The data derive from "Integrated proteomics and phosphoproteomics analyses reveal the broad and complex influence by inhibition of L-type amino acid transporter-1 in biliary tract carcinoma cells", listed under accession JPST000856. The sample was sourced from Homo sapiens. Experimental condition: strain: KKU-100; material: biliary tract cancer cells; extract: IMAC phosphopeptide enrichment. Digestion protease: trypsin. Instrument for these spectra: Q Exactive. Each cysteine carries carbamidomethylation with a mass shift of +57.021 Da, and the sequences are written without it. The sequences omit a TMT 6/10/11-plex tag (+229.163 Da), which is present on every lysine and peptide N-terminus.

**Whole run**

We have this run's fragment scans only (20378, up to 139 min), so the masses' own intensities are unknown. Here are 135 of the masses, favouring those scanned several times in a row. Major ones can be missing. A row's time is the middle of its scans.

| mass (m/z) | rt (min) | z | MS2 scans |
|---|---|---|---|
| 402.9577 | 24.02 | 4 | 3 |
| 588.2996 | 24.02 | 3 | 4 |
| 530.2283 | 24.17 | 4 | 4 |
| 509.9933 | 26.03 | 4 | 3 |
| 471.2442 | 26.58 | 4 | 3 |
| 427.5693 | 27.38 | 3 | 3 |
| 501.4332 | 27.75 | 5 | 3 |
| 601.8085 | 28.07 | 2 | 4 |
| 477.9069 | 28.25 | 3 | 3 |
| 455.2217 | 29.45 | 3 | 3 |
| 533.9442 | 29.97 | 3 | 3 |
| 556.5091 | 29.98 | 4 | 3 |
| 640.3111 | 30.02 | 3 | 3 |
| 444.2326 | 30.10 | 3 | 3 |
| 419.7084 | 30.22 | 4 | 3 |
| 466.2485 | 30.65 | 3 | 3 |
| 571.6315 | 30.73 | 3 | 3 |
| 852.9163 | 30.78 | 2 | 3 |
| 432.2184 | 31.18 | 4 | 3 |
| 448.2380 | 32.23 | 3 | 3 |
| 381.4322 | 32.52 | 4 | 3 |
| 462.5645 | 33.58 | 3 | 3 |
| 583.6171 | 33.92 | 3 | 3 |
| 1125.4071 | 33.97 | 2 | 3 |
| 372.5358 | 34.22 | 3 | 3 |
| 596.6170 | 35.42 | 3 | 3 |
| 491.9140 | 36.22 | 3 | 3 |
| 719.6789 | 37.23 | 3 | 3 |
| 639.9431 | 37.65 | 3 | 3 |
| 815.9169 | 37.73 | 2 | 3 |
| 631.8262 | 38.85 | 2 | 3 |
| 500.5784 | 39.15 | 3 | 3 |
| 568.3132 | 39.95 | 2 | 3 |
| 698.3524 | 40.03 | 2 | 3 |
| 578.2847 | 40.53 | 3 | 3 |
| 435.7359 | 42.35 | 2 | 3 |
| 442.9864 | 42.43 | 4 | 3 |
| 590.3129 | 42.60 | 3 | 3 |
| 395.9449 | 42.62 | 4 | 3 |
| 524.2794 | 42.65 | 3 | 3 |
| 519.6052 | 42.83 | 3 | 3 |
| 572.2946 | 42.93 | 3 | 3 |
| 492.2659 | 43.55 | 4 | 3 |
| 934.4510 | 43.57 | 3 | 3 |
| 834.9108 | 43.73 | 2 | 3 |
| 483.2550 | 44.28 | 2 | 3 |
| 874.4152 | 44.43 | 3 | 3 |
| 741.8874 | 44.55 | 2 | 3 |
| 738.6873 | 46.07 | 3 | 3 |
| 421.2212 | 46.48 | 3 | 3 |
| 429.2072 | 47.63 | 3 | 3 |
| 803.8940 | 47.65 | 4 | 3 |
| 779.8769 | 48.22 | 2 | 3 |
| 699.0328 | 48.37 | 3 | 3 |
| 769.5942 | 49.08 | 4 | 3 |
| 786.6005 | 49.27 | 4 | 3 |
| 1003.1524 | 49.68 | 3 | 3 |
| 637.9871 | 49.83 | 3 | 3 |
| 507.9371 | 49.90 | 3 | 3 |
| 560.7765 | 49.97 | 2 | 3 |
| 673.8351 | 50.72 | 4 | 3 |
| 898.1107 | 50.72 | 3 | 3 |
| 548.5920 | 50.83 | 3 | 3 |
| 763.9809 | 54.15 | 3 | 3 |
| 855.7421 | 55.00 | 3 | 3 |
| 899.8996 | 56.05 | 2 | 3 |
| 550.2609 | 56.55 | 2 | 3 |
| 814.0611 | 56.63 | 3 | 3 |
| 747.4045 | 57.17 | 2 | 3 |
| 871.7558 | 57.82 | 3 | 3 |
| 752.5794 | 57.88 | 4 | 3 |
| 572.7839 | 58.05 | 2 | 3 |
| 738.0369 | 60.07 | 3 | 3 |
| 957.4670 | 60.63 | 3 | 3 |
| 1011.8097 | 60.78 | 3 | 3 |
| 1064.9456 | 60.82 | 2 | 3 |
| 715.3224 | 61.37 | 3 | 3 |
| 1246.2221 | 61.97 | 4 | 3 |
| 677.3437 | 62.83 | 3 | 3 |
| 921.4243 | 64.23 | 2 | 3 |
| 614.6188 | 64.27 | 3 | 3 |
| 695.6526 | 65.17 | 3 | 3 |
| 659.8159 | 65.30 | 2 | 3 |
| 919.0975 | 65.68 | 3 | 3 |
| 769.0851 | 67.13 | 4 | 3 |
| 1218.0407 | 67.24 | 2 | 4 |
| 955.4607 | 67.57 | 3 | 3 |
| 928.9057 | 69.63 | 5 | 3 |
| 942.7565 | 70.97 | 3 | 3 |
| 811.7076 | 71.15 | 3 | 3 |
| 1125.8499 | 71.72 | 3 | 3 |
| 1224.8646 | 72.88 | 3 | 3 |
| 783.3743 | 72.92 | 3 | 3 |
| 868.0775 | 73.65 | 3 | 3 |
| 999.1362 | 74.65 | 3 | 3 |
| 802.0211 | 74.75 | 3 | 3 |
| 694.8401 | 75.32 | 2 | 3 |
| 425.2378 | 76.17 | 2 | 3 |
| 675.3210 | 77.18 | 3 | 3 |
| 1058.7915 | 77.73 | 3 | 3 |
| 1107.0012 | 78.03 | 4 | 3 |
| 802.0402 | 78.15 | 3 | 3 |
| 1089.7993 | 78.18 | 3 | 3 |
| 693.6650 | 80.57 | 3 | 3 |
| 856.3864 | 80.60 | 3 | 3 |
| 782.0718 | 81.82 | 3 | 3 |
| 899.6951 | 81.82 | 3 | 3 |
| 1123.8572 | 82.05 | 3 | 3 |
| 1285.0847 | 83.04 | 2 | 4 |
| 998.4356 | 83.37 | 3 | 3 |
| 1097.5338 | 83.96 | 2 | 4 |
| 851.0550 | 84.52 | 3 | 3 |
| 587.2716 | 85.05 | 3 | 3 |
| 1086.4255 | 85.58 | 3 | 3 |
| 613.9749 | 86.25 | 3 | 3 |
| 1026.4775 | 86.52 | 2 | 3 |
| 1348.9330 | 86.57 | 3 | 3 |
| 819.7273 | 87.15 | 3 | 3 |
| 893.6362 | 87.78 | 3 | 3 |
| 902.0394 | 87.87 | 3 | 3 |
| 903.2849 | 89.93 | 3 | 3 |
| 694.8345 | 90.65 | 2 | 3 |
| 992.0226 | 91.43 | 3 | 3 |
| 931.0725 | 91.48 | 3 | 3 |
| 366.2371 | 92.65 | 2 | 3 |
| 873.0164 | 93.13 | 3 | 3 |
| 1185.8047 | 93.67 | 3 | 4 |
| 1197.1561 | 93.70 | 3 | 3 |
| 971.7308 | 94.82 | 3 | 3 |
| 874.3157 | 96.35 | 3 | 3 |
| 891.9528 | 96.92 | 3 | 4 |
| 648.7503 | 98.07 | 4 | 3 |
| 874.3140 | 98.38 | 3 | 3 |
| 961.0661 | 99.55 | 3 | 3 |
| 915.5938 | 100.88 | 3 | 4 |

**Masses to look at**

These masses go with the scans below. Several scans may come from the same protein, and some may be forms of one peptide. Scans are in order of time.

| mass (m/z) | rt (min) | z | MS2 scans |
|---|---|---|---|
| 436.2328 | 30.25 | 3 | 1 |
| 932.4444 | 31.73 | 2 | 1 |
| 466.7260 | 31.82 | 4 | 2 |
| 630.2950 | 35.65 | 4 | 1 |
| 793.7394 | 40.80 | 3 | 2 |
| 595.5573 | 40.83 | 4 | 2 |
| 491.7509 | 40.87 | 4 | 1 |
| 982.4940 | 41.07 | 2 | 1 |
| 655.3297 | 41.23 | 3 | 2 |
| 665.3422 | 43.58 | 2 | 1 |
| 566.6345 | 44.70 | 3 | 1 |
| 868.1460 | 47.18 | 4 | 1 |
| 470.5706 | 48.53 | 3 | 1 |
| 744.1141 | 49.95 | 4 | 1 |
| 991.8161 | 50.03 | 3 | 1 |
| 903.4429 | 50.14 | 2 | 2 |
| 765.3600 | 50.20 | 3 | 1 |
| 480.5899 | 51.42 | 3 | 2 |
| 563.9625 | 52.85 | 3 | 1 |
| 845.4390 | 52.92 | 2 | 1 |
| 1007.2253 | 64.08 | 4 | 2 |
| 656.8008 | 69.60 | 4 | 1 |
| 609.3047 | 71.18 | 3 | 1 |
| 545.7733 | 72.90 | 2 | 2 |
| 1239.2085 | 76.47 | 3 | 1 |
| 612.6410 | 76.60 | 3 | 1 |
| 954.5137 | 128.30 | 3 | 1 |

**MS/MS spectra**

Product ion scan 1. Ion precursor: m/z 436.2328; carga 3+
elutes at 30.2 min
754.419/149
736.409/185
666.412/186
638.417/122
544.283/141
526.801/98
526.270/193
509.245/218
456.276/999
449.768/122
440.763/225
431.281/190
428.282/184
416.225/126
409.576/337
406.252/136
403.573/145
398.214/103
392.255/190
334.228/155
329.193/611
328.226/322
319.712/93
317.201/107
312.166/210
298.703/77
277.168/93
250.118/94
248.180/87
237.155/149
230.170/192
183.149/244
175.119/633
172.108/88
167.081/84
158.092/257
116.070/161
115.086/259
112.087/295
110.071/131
Leading candidate: SRPIQS[+79.9663]PGR
Probability correct: 0.99
Matched peaks: 112.087: imm(R-NH3), 158.092: y1-NH3, 175.119: y1, 230.170: intact tag, 237.155: b2++, 277.168: b3-NH3++, 312.166: y3-NH3, 317.201: b1, 329.193: y3, 398.214: y4-H3PO4, 403.573: precursor-H3PO4+++, 406.252: b5++, 440.763: b6-H3PO4++, 456.276: b2-NH3, 526.270: y5-H3PO4, 666.412: b4-NH3, 736.409: y7-H3PO4

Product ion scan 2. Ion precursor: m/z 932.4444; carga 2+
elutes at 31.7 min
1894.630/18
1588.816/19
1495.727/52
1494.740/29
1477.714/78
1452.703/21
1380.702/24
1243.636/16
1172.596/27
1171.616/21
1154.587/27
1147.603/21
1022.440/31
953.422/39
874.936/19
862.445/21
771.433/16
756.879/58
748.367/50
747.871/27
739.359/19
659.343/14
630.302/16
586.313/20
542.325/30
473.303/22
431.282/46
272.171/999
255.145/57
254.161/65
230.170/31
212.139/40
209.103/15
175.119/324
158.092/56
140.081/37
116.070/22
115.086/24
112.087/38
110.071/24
Leading candidate: SRS[+79.9663]PNRFDAHDPR
Probability correct: 0.95
Matched peaks: 110.071: imm(H), 112.087: imm(R-NH3), 158.092: y1-NH3, 175.119: y1, 209.103: int(AH), 230.170: intact tag, 254.161: y2-H2O, 255.145: y2-NH3, 272.171: y2, 473.303: b2, 542.325: b3-H3PO4, 586.313: b8-H3PO4++, 630.302: int(PNRFD), 739.359: b10++, 747.871: b11-H3PO4++, 1154.587: b7, 1171.616: b8-H3PO4, 1477.714: b10, 1494.740: b11-H3PO4

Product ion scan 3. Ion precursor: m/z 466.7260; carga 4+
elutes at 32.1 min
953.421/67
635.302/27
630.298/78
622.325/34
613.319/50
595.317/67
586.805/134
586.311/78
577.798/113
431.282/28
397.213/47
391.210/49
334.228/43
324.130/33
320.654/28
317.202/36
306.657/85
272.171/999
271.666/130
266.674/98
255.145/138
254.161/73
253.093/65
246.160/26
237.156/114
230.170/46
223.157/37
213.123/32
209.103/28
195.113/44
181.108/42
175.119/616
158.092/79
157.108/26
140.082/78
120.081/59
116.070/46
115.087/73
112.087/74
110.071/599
Leading candidate: SRS[+79.9663]PNRFDAHDPR
Probability correct: 0.99
Matched peaks: 110.071: imm(H), 112.087: imm(R-NH3), 120.081: imm(F), 157.108: y1-H2O, 158.092: y1-NH3, 175.119: y1, 181.108: int(AH-CO), 209.103: int(AH), 230.170: intact tag, 237.156: b2++, 253.093: int(HD), 254.161: y2-H2O, 255.145: y2-NH3, 271.666: b3-H3PO4++, 272.171: y2, 317.202: b1, 320.654: b3++, 324.130: int(DAH), 586.311: b8-H3PO4++, 630.298: int(PNRFD), 635.302: b8++

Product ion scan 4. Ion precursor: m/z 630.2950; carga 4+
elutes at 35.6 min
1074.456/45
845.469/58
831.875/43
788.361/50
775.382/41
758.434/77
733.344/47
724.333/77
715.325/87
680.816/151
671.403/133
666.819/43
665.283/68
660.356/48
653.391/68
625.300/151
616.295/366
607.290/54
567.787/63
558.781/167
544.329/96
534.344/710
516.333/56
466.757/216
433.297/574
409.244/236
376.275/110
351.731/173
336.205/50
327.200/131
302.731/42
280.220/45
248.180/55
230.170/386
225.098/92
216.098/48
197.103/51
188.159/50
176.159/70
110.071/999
Leading candidate: KDDDS[+79.9663]DDESQSSHTGK
Probability correct: 0.98
Matched peaks: 110.071: imm(H), 197.103: int(SH-CO), 216.098: int(SQ), 225.098: int(SH), 230.170: intact tag, 327.200: y4-H2O++, 336.205: y4++, 351.731: b2++, 376.275: y1, 409.244: b3++, 433.297: y2, 466.757: b4++, 516.333: y3-H2O, 534.344: y3, 558.781: b6-H3PO4++, 616.295: b7-H3PO4++, 653.391: y4-H2O, 665.283: b7++, 671.403: y4, 680.816: b8-H3PO4++, 724.333: b9-H3PO4++, 758.434: y5, 788.361: b10-H3PO4++, 831.875: b11-H3PO4++, 845.469: y6

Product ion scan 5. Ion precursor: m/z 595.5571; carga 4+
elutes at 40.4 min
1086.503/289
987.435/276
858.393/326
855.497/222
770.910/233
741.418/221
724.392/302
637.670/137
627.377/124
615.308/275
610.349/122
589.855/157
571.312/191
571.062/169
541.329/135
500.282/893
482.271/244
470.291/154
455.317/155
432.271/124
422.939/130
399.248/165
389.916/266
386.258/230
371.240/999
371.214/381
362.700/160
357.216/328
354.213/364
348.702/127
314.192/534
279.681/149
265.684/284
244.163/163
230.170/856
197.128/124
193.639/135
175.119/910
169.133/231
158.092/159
Leading candidate: RTAS[+79.9663]NPKVENEDEPVR
Probability correct: 0.99
Matched peaks: 158.092: y1-NH3, 169.133: int(PV-CO), 175.119: y1, 193.639: b1++, 197.128: int(PV), 230.170: intact tag, 244.163: b2++, 279.681: b3++, 314.192: b4-H3PO4++, 354.213: y3-NH3, 371.214: b5-H3PO4++, 371.240: y3, 455.317: int(PK), 470.291: b2-NH3, 482.271: y4-H2O, 500.282: y4, 541.329: b3-NH3, 571.062: precursor-H3PO4++++, 571.312: precursor-H3PO4++++ M+1, 615.308: y5, 627.377: b4-H3PO4, 741.418: b5-H3PO4, 770.910: y11++, 858.393: y7, 987.435: y8, 1086.503: y9

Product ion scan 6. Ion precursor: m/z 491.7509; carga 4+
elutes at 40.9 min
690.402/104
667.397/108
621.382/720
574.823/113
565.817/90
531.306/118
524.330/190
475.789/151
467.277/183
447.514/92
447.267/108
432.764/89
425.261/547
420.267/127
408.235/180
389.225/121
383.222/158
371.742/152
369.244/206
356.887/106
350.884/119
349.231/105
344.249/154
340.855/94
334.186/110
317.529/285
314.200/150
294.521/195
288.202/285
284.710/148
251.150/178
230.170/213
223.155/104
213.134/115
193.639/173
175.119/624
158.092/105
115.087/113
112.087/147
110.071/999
Leading candidate: RPIERS[+79.9663]QS[+79.9663]PVHLR
Probability correct: 0.99
Matched peaks: 110.071: imm(H), 112.087: imm(R-NH3), 158.092: y1-NH3, 175.119: y1, 193.639: b1++, 213.134: y3++, 223.155: int(HL-CO), 230.170: intact tag, 251.150: int(HL), 288.202: y2, 294.521: b5+++, 334.186: int(PVH), 408.235: y3-NH3, 425.261: y3, 432.764: b5-NH3++, 475.789: b6-H3PO4++, 524.330: y4, 621.382: y5, 690.402: y6-H3PO4

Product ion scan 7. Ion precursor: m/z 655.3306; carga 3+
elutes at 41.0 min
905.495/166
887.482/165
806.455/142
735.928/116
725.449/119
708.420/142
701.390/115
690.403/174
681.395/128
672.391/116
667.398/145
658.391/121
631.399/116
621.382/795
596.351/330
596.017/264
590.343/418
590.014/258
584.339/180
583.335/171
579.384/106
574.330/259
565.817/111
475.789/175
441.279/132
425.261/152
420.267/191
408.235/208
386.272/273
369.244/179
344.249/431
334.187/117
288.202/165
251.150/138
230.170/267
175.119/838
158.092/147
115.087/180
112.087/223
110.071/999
Same neutral mass as scan 6, at another charge and at about the same time. The peaks in common include scan 6's y1, y2, y3 and y5.
Leading candidate: RPIERS[+79.9663]QS[+79.9663]PVHLR
Probability correct: 0.99
Matched peaks: 110.071: imm(H), 112.087: imm(R-NH3), 158.092: y1-NH3, 175.119: y1, 230.170: intact tag, 251.150: int(HL), 288.202: y2, 334.187: int(PVH), 386.272: b1, 408.235: y3-NH3, 425.261: y3, 441.279: b5++, 475.789: b6-H3PO4++, 579.384: b3-NH3, 621.382: y5, 690.403: y6-H3PO4, 708.420: b4-NH3, 725.449: b4

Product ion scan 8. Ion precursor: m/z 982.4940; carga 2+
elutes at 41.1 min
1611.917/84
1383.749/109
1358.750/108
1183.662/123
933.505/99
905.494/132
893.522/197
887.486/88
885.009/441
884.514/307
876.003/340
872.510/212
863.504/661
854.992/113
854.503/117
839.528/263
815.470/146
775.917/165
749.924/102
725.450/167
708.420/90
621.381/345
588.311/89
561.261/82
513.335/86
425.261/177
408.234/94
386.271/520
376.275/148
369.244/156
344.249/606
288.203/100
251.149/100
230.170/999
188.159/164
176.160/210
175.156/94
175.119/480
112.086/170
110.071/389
Same neutral mass as scan 6, in a different charge state and at about the same time. Recurring here: that scan's y1, y2, y3 and y5.
Leading candidate: RPIERS[+79.9663]QS[+79.9663]PVHLR
Probability correct: 0.99
Matched peaks: 110.071: imm(H), 112.086: imm(R-NH3), 175.119: y1, 230.170: intact tag, 288.203: y2, 386.271: b1, 408.234: y3-NH3, 425.261: y3, 621.381: y5, 708.420: b4-NH3, 725.450: b4, 933.505: precursor-H3PO4++

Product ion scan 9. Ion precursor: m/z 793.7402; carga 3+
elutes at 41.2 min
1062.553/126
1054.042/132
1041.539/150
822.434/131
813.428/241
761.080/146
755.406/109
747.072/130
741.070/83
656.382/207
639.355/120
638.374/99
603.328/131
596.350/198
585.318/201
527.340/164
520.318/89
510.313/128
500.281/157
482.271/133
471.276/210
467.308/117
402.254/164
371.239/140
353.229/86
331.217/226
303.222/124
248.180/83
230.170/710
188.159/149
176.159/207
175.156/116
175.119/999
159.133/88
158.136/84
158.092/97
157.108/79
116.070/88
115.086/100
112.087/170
Leading candidate: RTAS[+79.9663]NPKVENEDEPVR
Probability correct: 0.30
Runners-up: RT[+79.9663]ASNPKVENEDEPVR 0.25
Positional isomers that this scan does not fully resolve.
Matched peaks (top candidate): 112.087: imm(R-NH3), 157.108: y1-H2O, 158.092: y1-NH3, 175.119: y1, 230.170: intact tag, 353.229: y3-H2O, 371.239: y3, 482.271: y4-H2O, 500.281: y4, 761.080: precursor-H3PO4+++

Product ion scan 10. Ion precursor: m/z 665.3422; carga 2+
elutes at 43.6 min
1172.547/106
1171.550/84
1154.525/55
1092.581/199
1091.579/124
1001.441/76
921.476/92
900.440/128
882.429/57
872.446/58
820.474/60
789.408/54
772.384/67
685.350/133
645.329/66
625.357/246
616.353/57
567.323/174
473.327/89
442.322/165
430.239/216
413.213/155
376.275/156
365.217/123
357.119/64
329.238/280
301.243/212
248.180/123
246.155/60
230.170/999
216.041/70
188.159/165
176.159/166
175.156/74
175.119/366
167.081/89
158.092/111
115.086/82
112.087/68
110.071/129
Leading candidate: VIY[+79.9663]SQPSAR
Probability correct: 0.99
Matched peaks: 112.087: imm(R-NH3), 158.092: y1-NH3, 175.119: y1, 216.041: imm(Y(ph)), 230.170: intact tag, 246.155: y2, 301.243: a1, 329.238: b1, 413.213: y4-NH3, 430.239: y4, 442.322: b2, 616.353: precursor-H3PO4++, 645.329: y6, 685.350: b3, 772.384: b4, 872.446: a5, 882.429: b5-H2O, 900.440: b5, 1001.441: y8

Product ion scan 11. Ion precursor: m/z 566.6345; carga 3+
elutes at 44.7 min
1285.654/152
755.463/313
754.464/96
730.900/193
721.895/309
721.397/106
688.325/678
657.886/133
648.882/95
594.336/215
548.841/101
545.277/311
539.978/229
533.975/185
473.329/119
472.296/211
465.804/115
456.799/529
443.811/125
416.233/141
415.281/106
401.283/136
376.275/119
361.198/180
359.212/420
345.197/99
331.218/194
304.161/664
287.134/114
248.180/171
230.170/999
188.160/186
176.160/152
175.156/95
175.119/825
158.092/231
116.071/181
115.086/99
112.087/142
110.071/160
Leading candidate: ELKT[+79.9663]PSAEER
Probability correct: 0.99
Matched peaks: 112.087: imm(R-NH3), 158.092: y1-NH3, 175.119: y1, 230.170: intact tag, 287.134: y2-NH3, 304.161: y2, 331.218: a1, 359.212: b1, 415.281: b3++, 456.799: b4-H3PO4++, 472.296: b2, 533.975: precursor-H3PO4+++, 548.841: b6-H3PO4++, 648.882: b8-H3PO4++, 688.325: y6

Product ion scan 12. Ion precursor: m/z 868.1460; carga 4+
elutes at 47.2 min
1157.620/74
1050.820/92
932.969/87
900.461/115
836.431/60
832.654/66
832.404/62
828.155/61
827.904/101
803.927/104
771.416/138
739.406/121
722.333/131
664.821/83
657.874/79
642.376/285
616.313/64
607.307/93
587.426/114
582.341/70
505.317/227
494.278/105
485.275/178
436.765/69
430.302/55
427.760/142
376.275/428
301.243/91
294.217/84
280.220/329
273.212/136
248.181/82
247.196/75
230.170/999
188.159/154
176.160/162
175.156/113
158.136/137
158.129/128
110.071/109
Leading candidate: KM[+15.9949]S[+79.9663]DDEDDDEEEYGKEEHEK
Probability correct: 0.99
Matched peaks: 110.071: imm(H), 230.170: intact tag, 294.217: b1++, 376.275: y1, 505.317: y2, 587.426: b1, 642.376: y3, 657.874: y7++, 739.406: y8++, 771.416: y4, 803.927: y9++, 900.461: y5, 932.969: y11++

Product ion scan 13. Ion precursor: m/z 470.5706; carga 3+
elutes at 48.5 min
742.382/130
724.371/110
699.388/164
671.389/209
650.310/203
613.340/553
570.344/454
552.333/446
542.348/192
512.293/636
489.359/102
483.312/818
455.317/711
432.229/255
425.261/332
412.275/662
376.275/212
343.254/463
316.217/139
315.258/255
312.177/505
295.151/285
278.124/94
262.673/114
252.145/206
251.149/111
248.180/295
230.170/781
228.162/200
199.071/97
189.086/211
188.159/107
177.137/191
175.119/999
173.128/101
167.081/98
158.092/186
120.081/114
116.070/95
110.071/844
Leading candidate: LS[+79.9663]ASETSLHR
Probability correct: 0.98
Matched peaks: 110.071: imm(H), 158.092: y1-NH3, 175.119: y1, 189.086: int(TS), 230.170: intact tag, 251.149: int(LH), 295.151: y2-NH3, 312.177: y2, 315.258: a1, 343.254: b1, 412.275: b2-H3PO4, 425.261: y3, 483.312: b3-H3PO4, 512.293: y4, 570.344: b4-H3PO4, 613.340: y5, 650.310: b4-H2O, 699.388: b5-H3PO4, 724.371: y6-H2O, 742.382: y6

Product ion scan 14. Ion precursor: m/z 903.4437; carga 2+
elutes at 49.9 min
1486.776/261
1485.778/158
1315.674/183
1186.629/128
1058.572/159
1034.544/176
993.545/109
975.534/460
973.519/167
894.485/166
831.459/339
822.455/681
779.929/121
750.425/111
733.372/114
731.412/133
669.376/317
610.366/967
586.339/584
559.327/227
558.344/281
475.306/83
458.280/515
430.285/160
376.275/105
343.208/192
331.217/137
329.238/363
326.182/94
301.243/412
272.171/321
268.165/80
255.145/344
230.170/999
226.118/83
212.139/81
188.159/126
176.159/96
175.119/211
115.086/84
Leading candidate: VEQM[+15.9949]PQAS[+79.9663]PGLAPR
Probability correct: 0.99
Matched peaks: 175.119: y1, 226.118: int(PQ), 230.170: intact tag, 255.145: y2-NH3, 268.165: int(PGL), 272.171: y2, 301.243: a1, 326.182: y3-NH3, 329.238: b1, 343.208: y3, 430.285: a2, 458.280: b2, 558.344: a3, 586.339: b3, 610.366: y6, 669.376: b4-CH4SO, 733.372: b4, 750.425: y8-H3PO4, 894.485: b6-CH4SO, 975.534: y10-H3PO4

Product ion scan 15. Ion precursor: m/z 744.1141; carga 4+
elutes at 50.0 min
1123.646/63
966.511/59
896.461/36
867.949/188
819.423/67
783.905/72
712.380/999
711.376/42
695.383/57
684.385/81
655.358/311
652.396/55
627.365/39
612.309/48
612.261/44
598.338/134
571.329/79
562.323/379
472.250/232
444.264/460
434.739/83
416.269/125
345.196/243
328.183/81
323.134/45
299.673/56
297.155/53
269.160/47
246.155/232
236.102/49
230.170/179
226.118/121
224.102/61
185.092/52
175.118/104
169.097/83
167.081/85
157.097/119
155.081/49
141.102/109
Leading candidate: DVPGGGPSSSAPAGAEADGPKAS[+79.9663]PEAR
Probability correct: 0.99
Matched peaks: 141.102: int(AP-CO), 155.081: int(PG), 157.097: int(PS-CO), 167.081: int(PS-H2O), 169.097: int(AP), 175.118: y1, 185.092: int(PS), 226.118: int(PAG), 230.170: intact tag, 246.155: y2, 297.155: int(APAG), 345.196: b1, 416.269: a2, 444.264: b2, 472.250: y4, 562.323: y9-H3PO4++, 598.338: b4, 612.309: y6-H3PO4, 627.365: a5, 655.358: b5, 684.385: a6, 712.380: b6, 783.905: y14-H3PO4++, 819.423: y15-H3PO4++, 867.949: y16-H3PO4++, 896.461: b8, 1123.646: y9-H3PO4

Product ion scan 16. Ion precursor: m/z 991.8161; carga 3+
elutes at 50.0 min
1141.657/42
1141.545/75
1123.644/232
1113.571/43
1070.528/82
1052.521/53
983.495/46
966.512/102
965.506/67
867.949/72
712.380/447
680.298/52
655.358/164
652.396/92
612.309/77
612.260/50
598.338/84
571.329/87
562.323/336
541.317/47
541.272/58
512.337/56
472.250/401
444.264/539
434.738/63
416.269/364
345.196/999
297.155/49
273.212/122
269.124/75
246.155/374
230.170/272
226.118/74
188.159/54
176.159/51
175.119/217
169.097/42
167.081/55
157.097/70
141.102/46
Same neutral mass as scan 15, at another charge and at about the same time. The peaks in common include scan 15's b1, b2, b4, b5, b6, y1, y2 and y4.
Leading candidate: DVPGGGPSSSAPAGAEADGPKAS[+79.9663]PEAR
Probability correct: 0.99
Matched peaks: 141.102: int(AP-CO), 169.097: int(AP), 175.119: y1, 226.118: int(PAG), 230.170: intact tag, 246.155: y2, 269.124: int(PGGG), 297.155: int(APAG), 345.196: b1, 416.269: a2, 444.264: b2, 472.250: y4, 512.337: int(GPK), 541.272: y5-H3PO4, 541.317: b3, 562.323: y9-H3PO4++, 598.338: b4, 612.309: y6-H3PO4, 655.358: b5, 712.380: b6, 867.949: y16-H3PO4++, 983.495: b9, 1052.521: b10-H2O, 1070.528: b10, 1123.644: y9-H3PO4

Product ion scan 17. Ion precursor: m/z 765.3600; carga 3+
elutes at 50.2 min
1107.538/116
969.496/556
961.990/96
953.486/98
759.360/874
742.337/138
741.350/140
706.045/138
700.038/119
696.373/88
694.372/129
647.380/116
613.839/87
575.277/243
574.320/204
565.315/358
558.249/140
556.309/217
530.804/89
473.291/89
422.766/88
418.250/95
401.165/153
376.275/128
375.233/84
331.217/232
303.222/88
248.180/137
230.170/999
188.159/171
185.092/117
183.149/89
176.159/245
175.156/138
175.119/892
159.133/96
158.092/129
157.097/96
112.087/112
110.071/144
Leading candidate: TSS[+79.9663]KESS[+79.9663]PIPSPTSDR
Probability correct: 0.80
Runners-up: TSSKES[+79.9663]S[+79.9663]PIPSPTSDR 0.05; TS[+79.9663]SKESS[+79.9663]PIPSPTSDR 0.05
Positional isomers that this scan does not fully resolve.
Matched peaks (top candidate): 112.087: imm(R-NH3), 157.097: int(PS-CO), 158.092: y1-NH3, 175.119: y1, 185.092: int(PS), 230.170: intact tag, 303.222: a1, 331.217: b1, 401.165: int(PTSD), 418.250: b2, 422.766: b4-H3PO4++, 530.804: b6-H3PO4++, 558.249: y5-NH3, 575.277: y5, 741.350: y7-H2O, 742.337: y7-NH3, 759.360: y7, 969.496: y9

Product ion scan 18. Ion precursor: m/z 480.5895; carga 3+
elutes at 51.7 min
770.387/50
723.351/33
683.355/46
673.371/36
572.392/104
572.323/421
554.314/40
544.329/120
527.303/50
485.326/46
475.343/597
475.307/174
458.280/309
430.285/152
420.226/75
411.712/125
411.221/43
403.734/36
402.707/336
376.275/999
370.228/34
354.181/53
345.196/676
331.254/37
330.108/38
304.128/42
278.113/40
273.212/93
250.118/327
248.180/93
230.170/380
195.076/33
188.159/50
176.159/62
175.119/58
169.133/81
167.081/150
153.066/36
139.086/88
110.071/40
Leading candidate: DLNES[+79.9663]PVK
Probability correct: 0.99
Matched peaks: 230.170: intact tag, 345.196: b1, 376.275: y1, 430.285: a2, 458.280: b2, 475.343: y2, 544.329: a3, 554.314: b3-H2O, 572.323: b3, 572.392: y3, 683.355: b4-H2O, 770.387: b5-H3PO4

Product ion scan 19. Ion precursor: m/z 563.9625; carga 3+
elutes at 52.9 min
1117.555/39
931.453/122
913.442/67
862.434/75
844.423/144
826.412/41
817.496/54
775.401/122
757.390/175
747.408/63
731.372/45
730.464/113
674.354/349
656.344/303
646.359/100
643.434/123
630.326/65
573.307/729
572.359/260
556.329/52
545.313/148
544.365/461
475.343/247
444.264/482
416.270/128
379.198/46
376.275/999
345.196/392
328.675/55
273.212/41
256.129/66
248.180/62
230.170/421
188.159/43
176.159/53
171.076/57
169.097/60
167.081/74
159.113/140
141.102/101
Leading candidate: DVETTSSVS[+79.9663]VK
Probability correct: 0.99
Matched peaks: 230.170: intact tag, 345.196: b1, 376.275: y1, 416.270: a2, 444.264: b2, 475.343: y2, 544.365: y3-H3PO4, 545.313: a3, 573.307: b3, 643.434: y4-H3PO4, 646.359: a4, 656.344: b4-H2O, 674.354: b4, 730.464: y5-H3PO4, 747.408: a5, 757.390: b5-H2O, 775.401: b5, 817.496: y6-H3PO4, 844.423: b6-H2O, 862.434: b6, 931.453: b7-H2O

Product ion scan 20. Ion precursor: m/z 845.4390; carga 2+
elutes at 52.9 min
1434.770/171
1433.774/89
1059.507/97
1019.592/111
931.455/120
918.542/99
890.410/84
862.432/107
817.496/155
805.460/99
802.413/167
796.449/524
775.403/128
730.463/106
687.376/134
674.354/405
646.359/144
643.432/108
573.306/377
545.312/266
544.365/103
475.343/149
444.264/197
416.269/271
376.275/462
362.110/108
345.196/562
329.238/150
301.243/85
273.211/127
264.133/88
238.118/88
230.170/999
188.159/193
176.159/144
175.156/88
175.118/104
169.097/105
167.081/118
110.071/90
Same neutral mass as scan 19, at another charge and at about the same time. Shared peaks include that scan's b1, b2, b3, b4, b5, b6, y1 and y2.
Leading candidate: DVETTSSVS[+79.9663]VK
Probability correct: 0.95
Matched peaks: 230.170: intact tag, 345.196: b1, 376.275: y1, 416.269: a2, 444.264: b2, 475.343: y2, 544.365: y3-H3PO4, 545.312: a3, 573.306: b3, 643.432: y4-H3PO4, 646.359: a4, 674.354: b4, 730.463: y5-H3PO4, 775.403: b5, 796.449: precursor-H3PO4++, 817.496: y6-H3PO4, 862.432: b6, 918.542: y7-H3PO4, 931.455: b7-H2O, 1019.592: y8-H3PO4

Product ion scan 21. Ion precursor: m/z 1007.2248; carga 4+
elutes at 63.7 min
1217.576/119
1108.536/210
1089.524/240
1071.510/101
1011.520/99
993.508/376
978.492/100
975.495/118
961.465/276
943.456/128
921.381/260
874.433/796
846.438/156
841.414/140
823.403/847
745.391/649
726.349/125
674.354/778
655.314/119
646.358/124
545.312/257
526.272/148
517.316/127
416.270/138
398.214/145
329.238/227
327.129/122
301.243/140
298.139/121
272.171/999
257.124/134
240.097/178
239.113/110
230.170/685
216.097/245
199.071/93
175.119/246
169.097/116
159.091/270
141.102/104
Leading candidate: VSEEAESQQQWDTSKGEQVSQN[+0.9840]GLPAEQGS[+79.9663]PR
Probability correct: 0.90
Matched peaks: 141.102: int(PA-CO), 159.091: imm(W), 169.097: int(PA), 175.119: y1, 216.097: int(SQ), 230.170: intact tag, 257.124: int(QQ), 272.171: y2, 298.139: int(PAE), 301.243: a1, 329.238: b1, 398.214: y4-H3PO4, 416.270: b2, 517.316: a3, 526.272: y5-H3PO4, 545.312: b3, 646.358: a4, 655.314: y6-H3PO4, 674.354: b4, 726.349: y7-H3PO4, 745.391: b5, 823.403: y8-H3PO4, 846.438: a6, 874.433: b6, 921.381: y8, 943.456: b7-H2O, 961.465: b7, 993.508: y10-H3PO4, 1071.510: b8-H2O, 1089.524: b8, 1108.536: y11-H3PO4, 1217.576: b9

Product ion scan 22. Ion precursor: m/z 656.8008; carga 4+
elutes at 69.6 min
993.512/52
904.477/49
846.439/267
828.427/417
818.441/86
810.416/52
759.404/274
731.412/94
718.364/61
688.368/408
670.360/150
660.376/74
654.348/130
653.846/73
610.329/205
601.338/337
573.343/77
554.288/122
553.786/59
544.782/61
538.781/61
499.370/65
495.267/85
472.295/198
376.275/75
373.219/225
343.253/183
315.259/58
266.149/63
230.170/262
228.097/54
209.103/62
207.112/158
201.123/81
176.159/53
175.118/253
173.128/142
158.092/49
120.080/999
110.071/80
Leading candidate: LEESASFESLS[+79.9663]PSSRPAS[+79.9663]PTR
Probability correct: 0.45
Runners-up: LEESASFESLSPS[+79.9663]SRPAS[+79.9663]PTR 0.20; LEESASFESLSPSS[+79.9663]RPAS[+79.9663]PTR 0.15; LEESASFES[+79.9663]LSPSSRPAS[+79.9663]PTR 0.15
Positional isomers that this scan does not fully resolve.
Matched peaks (top candidate): 120.080: imm(F), 158.092: y1-NH3, 173.128: int(SL-CO), 175.118: y1, 201.123: int(SL), 230.170: intact tag, 315.259: a1, 343.253: b1, 373.219: y3, 472.295: b2, 573.343: a3, 601.338: b3, 610.329: y6-H3PO4, 660.376: a4, 670.360: b4-H2O, 688.368: b4, 731.412: a5, 759.404: b5, 818.441: a6, 828.427: b6-H2O, 846.439: b6, 993.512: b7

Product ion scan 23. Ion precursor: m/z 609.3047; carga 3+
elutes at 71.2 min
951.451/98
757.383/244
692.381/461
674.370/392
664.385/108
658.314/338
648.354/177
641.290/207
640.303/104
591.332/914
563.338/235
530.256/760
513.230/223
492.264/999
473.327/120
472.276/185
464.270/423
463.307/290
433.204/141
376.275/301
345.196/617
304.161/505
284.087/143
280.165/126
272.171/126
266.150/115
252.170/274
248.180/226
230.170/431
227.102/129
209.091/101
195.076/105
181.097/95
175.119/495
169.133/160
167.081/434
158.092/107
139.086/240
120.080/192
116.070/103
Leading candidate: DFVTIS[+79.9663]PVQPEER
Probability correct: 0.99
Matched peaks: 120.080: imm(F), 158.092: y1-NH3, 175.119: y1, 209.091: int(PE-H2O), 227.102: int(PE), 230.170: intact tag, 304.161: y2, 345.196: b1, 433.204: y3, 464.270: a2, 492.264: b2, 513.230: y4-NH3, 530.256: y4, 563.338: a3, 591.332: b3, 640.303: y5-H2O, 641.290: y5-NH3, 658.314: y5, 664.385: a4, 674.370: b4-H2O, 692.381: b4, 757.383: y6

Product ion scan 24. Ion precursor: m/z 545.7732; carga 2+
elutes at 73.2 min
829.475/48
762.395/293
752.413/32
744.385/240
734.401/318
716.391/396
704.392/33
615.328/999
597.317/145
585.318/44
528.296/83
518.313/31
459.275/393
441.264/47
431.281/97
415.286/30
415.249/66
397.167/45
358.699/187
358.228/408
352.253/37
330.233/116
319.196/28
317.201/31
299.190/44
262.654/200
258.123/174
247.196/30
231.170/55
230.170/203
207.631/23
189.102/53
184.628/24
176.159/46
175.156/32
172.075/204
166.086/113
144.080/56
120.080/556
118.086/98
Leading candidate: QTSS[+79.9663]FLV
Probability correct: 0.90
Runners-up: QTS[+79.9663]SFLV 0.10
Positional isomers that this scan does not fully resolve.
Matched peaks (top candidate): 118.086: y1, 120.080: imm(F), 230.170: intact tag, 231.170: y2, 330.233: a1, 358.228: b1, 431.281: a2, 441.264: b2-H2O, 459.275: b2, 518.313: a3, 528.296: b3-H2O, 615.328: b4-H3PO4, 762.395: b5-H3PO4

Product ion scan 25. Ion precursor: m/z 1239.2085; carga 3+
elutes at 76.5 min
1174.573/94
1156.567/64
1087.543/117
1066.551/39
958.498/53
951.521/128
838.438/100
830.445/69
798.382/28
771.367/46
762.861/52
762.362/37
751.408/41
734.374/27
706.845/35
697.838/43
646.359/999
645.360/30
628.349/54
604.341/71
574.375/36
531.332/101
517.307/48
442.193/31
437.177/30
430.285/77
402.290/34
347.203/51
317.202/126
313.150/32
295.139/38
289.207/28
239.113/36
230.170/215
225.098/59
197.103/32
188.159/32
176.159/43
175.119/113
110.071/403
Leading candidate: SLTDPSQESHTEAIS[+79.9663]DAETS[+79.9663]SSDISFSGIATR
Probability correct: 0.10
Runners-up: SLTDPSQESHTEAIS[+79.9663]DAETSSS[+79.9663]DISFSGIATR 0.10; SLTDPSQESHTEAIS[+79.9663]DAETSS[+79.9663]SDISFSGIATR 0.10; SLTDPSQESHTEAISDAETS[+79.9663]SS[+79.9663]DISFSGIATR 0.05
Positional isomers that this scan does not fully resolve.
Matched peaks (top candidate): 110.071: imm(H), 175.119: y1, 197.103: int(SH-CO), 225.098: int(SH), 230.170: intact tag, 239.113: int(HT), 289.207: a1, 295.139: int(PSQ-H2O), 313.150: int(PSQ), 317.202: b1, 347.203: y3, 402.290: a2, 430.285: b2, 442.193: int(PSQE), 517.307: y5, 531.332: b3, 604.341: y6, 628.349: b4-H2O, 646.359: b4, 697.838: b11-H2O++, 706.845: b11++, 734.374: y7-NH3, 751.408: y7, 762.362: b12-H2O++, 762.861: b12-H2O++ M+1, 771.367: b12++, 830.445: b6, 838.438: y8, 951.521: y9, 958.498: b7, 1066.551: y10, 1087.543: b8, 1156.567: b9-H2O, 1174.573: b9

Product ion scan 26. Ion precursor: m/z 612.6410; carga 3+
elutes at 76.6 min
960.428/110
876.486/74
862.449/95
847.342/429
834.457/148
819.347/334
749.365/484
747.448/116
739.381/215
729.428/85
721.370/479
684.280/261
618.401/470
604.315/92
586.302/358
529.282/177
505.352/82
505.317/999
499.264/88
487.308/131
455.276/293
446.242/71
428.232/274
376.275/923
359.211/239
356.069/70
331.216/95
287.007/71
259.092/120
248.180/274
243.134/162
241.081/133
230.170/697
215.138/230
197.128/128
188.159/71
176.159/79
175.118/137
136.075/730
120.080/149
Leading candidate: EST[+79.9663]GYLEELEK
Probability correct: 0.85
Runners-up: ES[+79.9663]TGYLEELEK 0.15
Positional isomers that this scan does not fully resolve.
Matched peaks (top candidate): 136.075: imm(Y), 215.138: int(LE-CO), 230.170: intact tag, 241.081: int(EE-H2O), 243.134: int(LE), 259.092: int(EE), 331.216: a1, 359.211: b1, 376.275: y1, 428.232: b2-H2O, 446.242: b2, 487.308: y2-H2O, 505.317: y2, 529.282: b3-H3PO4, 586.302: b4-H3PO4, 618.401: y3, 684.280: b4, 729.428: y4-H2O, 747.448: y4, 749.365: b5-H3PO4, 819.347: a5, 847.342: b5, 862.449: b6-H3PO4, 876.486: y5, 960.428: b6

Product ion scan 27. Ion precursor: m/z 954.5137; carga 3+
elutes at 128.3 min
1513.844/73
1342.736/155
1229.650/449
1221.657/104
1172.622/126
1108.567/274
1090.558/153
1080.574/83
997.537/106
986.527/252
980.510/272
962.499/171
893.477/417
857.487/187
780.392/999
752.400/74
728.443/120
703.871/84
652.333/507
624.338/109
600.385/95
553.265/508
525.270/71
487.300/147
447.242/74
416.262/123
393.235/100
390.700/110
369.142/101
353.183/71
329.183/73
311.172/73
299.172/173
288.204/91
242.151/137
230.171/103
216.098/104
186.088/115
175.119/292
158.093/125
Leading candidate: YCVQLSQIQGLIGSVEEQLAQLR
Probability correct: 0.99
Matched peaks: 158.093: y1-NH3, 175.119: y1, 186.088: int(QG), 216.098: int(SQ), 230.171: intact tag, 242.151: int(QL), 288.204: y2, 299.172: int(IQG), 311.172: int(QLS-H2O), 329.183: int(QLS), 393.235: b1, 416.262: y3, 487.300: y4, 525.270: a2, 553.265: b2, 600.385: y5, 624.338: a3, 652.333: b3, 728.443: y6, 752.400: a4, 780.392: b4, 857.487: y7, 893.477: b5, 962.499: b6-H2O, 980.510: b6, 986.527: y8, 1080.574: a7, 1090.558: b7-H2O, 1108.567: b7, 1172.622: y10, 1221.657: b8, 1229.650: y11, 1342.736: y12

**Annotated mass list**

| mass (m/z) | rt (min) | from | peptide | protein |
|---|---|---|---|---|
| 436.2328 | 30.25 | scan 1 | SRPIQS[+79.9663]PGR | APC |
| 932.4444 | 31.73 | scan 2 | SRS[+79.9663]PNRFDAHDPR | SPEN |
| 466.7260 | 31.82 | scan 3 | SRS[+79.9663]PNRFDAHDPR | SPEN |
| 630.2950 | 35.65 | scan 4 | KDDDS[+79.9663]DDESQSSHTGK | UFL1 |
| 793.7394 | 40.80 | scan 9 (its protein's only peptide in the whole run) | RTAS[+79.9663]NPKVENEDEPVR (only a guess) | PI4KB, if the peptide is right (rests on one peptide) |
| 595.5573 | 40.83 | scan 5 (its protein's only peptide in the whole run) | RTAS[+79.9663]NPKVENEDEPVR | PI4KB (rests on one peptide) |
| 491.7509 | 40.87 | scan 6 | RPIERS[+79.9663]QS[+79.9663]PVHLR | SPEN |
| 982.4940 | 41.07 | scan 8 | RPIERS[+79.9663]QS[+79.9663]PVHLR | SPEN |
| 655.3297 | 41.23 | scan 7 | RPIERS[+79.9663]QS[+79.9663]PVHLR | SPEN |
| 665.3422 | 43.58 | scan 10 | VIY[+79.9663]SQPSAR | F11R |
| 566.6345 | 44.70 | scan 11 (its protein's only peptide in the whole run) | ELKT[+79.9663]PSAEER | DCAF6 (rests on one peptide) |
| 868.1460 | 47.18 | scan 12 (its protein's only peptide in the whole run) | KM[+15.9949]S[+79.9663]DDEDDDEEEYGKEEHEK | SUPT6H (rests on one peptide) |
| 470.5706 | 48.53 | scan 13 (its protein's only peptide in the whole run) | LS[+79.9663]ASETSLHR | EEA1 (rests on one peptide) |
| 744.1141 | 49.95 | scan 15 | DVPGGGPSSSAPAGAEADGPKAS[+79.9663]PEAR | MICALL1 |
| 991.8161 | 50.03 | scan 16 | DVPGGGPSSSAPAGAEADGPKAS[+79.9663]PEAR | MICALL1 |
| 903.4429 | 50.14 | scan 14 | VEQM[+15.9949]PQAS[+79.9663]PGLAPR | MICALL1 |
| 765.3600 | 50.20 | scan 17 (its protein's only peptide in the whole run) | TSS[+79.9663]KESS[+79.9663]PIPSPTSDR (site uncertain) | SPTBN1 (rests on one peptide) |
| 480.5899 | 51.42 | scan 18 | DLNES[+79.9663]PVK | UIMC1 |
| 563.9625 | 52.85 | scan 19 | DVETTSSVS[+79.9663]VK | UIMC1 |
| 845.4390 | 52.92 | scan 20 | DVETTSSVS[+79.9663]VK | UIMC1 |
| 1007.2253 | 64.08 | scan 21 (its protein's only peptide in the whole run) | VSEEAESQQQWDTSKGEQVSQN[+0.9840]GLPAEQGS[+79.9663]PR | SPTBN1 (rests on one peptide) |
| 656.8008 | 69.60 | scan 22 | LEESASFESLS[+79.9663]PSSRPAS[+79.9663]PTR (site uncertain) | APC |
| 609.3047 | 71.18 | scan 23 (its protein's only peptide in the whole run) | DFVTIS[+79.9663]PVQPEER | PIF1 (rests on one peptide) |
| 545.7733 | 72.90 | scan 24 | QTSS[+79.9663]FLV (site uncertain) | F11R |
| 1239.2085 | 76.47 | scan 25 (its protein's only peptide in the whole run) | SLTDPSQESHTEAIS[+79.9663]DAETS[+79.9663]SSDISFSGIATR (only a guess) | DNTTIP2, if the peptide is right (rests on one peptide) |
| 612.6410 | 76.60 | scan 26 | EST[+79.9663]GYLEELEK (site uncertain) | APC |
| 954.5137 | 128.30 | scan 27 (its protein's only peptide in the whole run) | YCVQLSQIQGLIGSVEEQLAQLR | KRT17 (or a close relative), a contaminant (rests on one peptide) |

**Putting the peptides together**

- Scans 1, 22 and 26: 3 peptides of Adenomatous polyposis coli protein (APC, P25054). These scans cover residues 129-139, 2318-2326 and 2456-2476 of its 2843 residues.
- Scans 2, 3, 6, 7 and 8: 2 peptides of Msx2-interacting protein (SPEN, Q96T58). These scans cover residues 188-200 and 720-732 of its 3664 residues.
- Scans 10 and 24: 2 peptides of Junctional adhesion molecule A (F11R, Q9Y624). These scans cover residues 278-286 and 293-299 of its 299 residues.
- Scans 14, 15 and 16: 2 peptides of MICAL-like protein 1 (MICALL1, Q8N3F8). These scans cover residues 251-277 and 571-584 of its 863 residues.
- Scans 17 and 21: 2 peptides of Spectrin beta chain, non-erythrocytic 1 (SPTBN1, Q01082). These scans cover residues 2109-2140 and 2159-2174 of its 2364 residues.
- Scans 18, 19 and 20: 2 peptides of BRCA1-A complex subunit RAP80 (UIMC1, Q96RL1). These scans cover residues 21-31 and 673-680 of its 719 residues.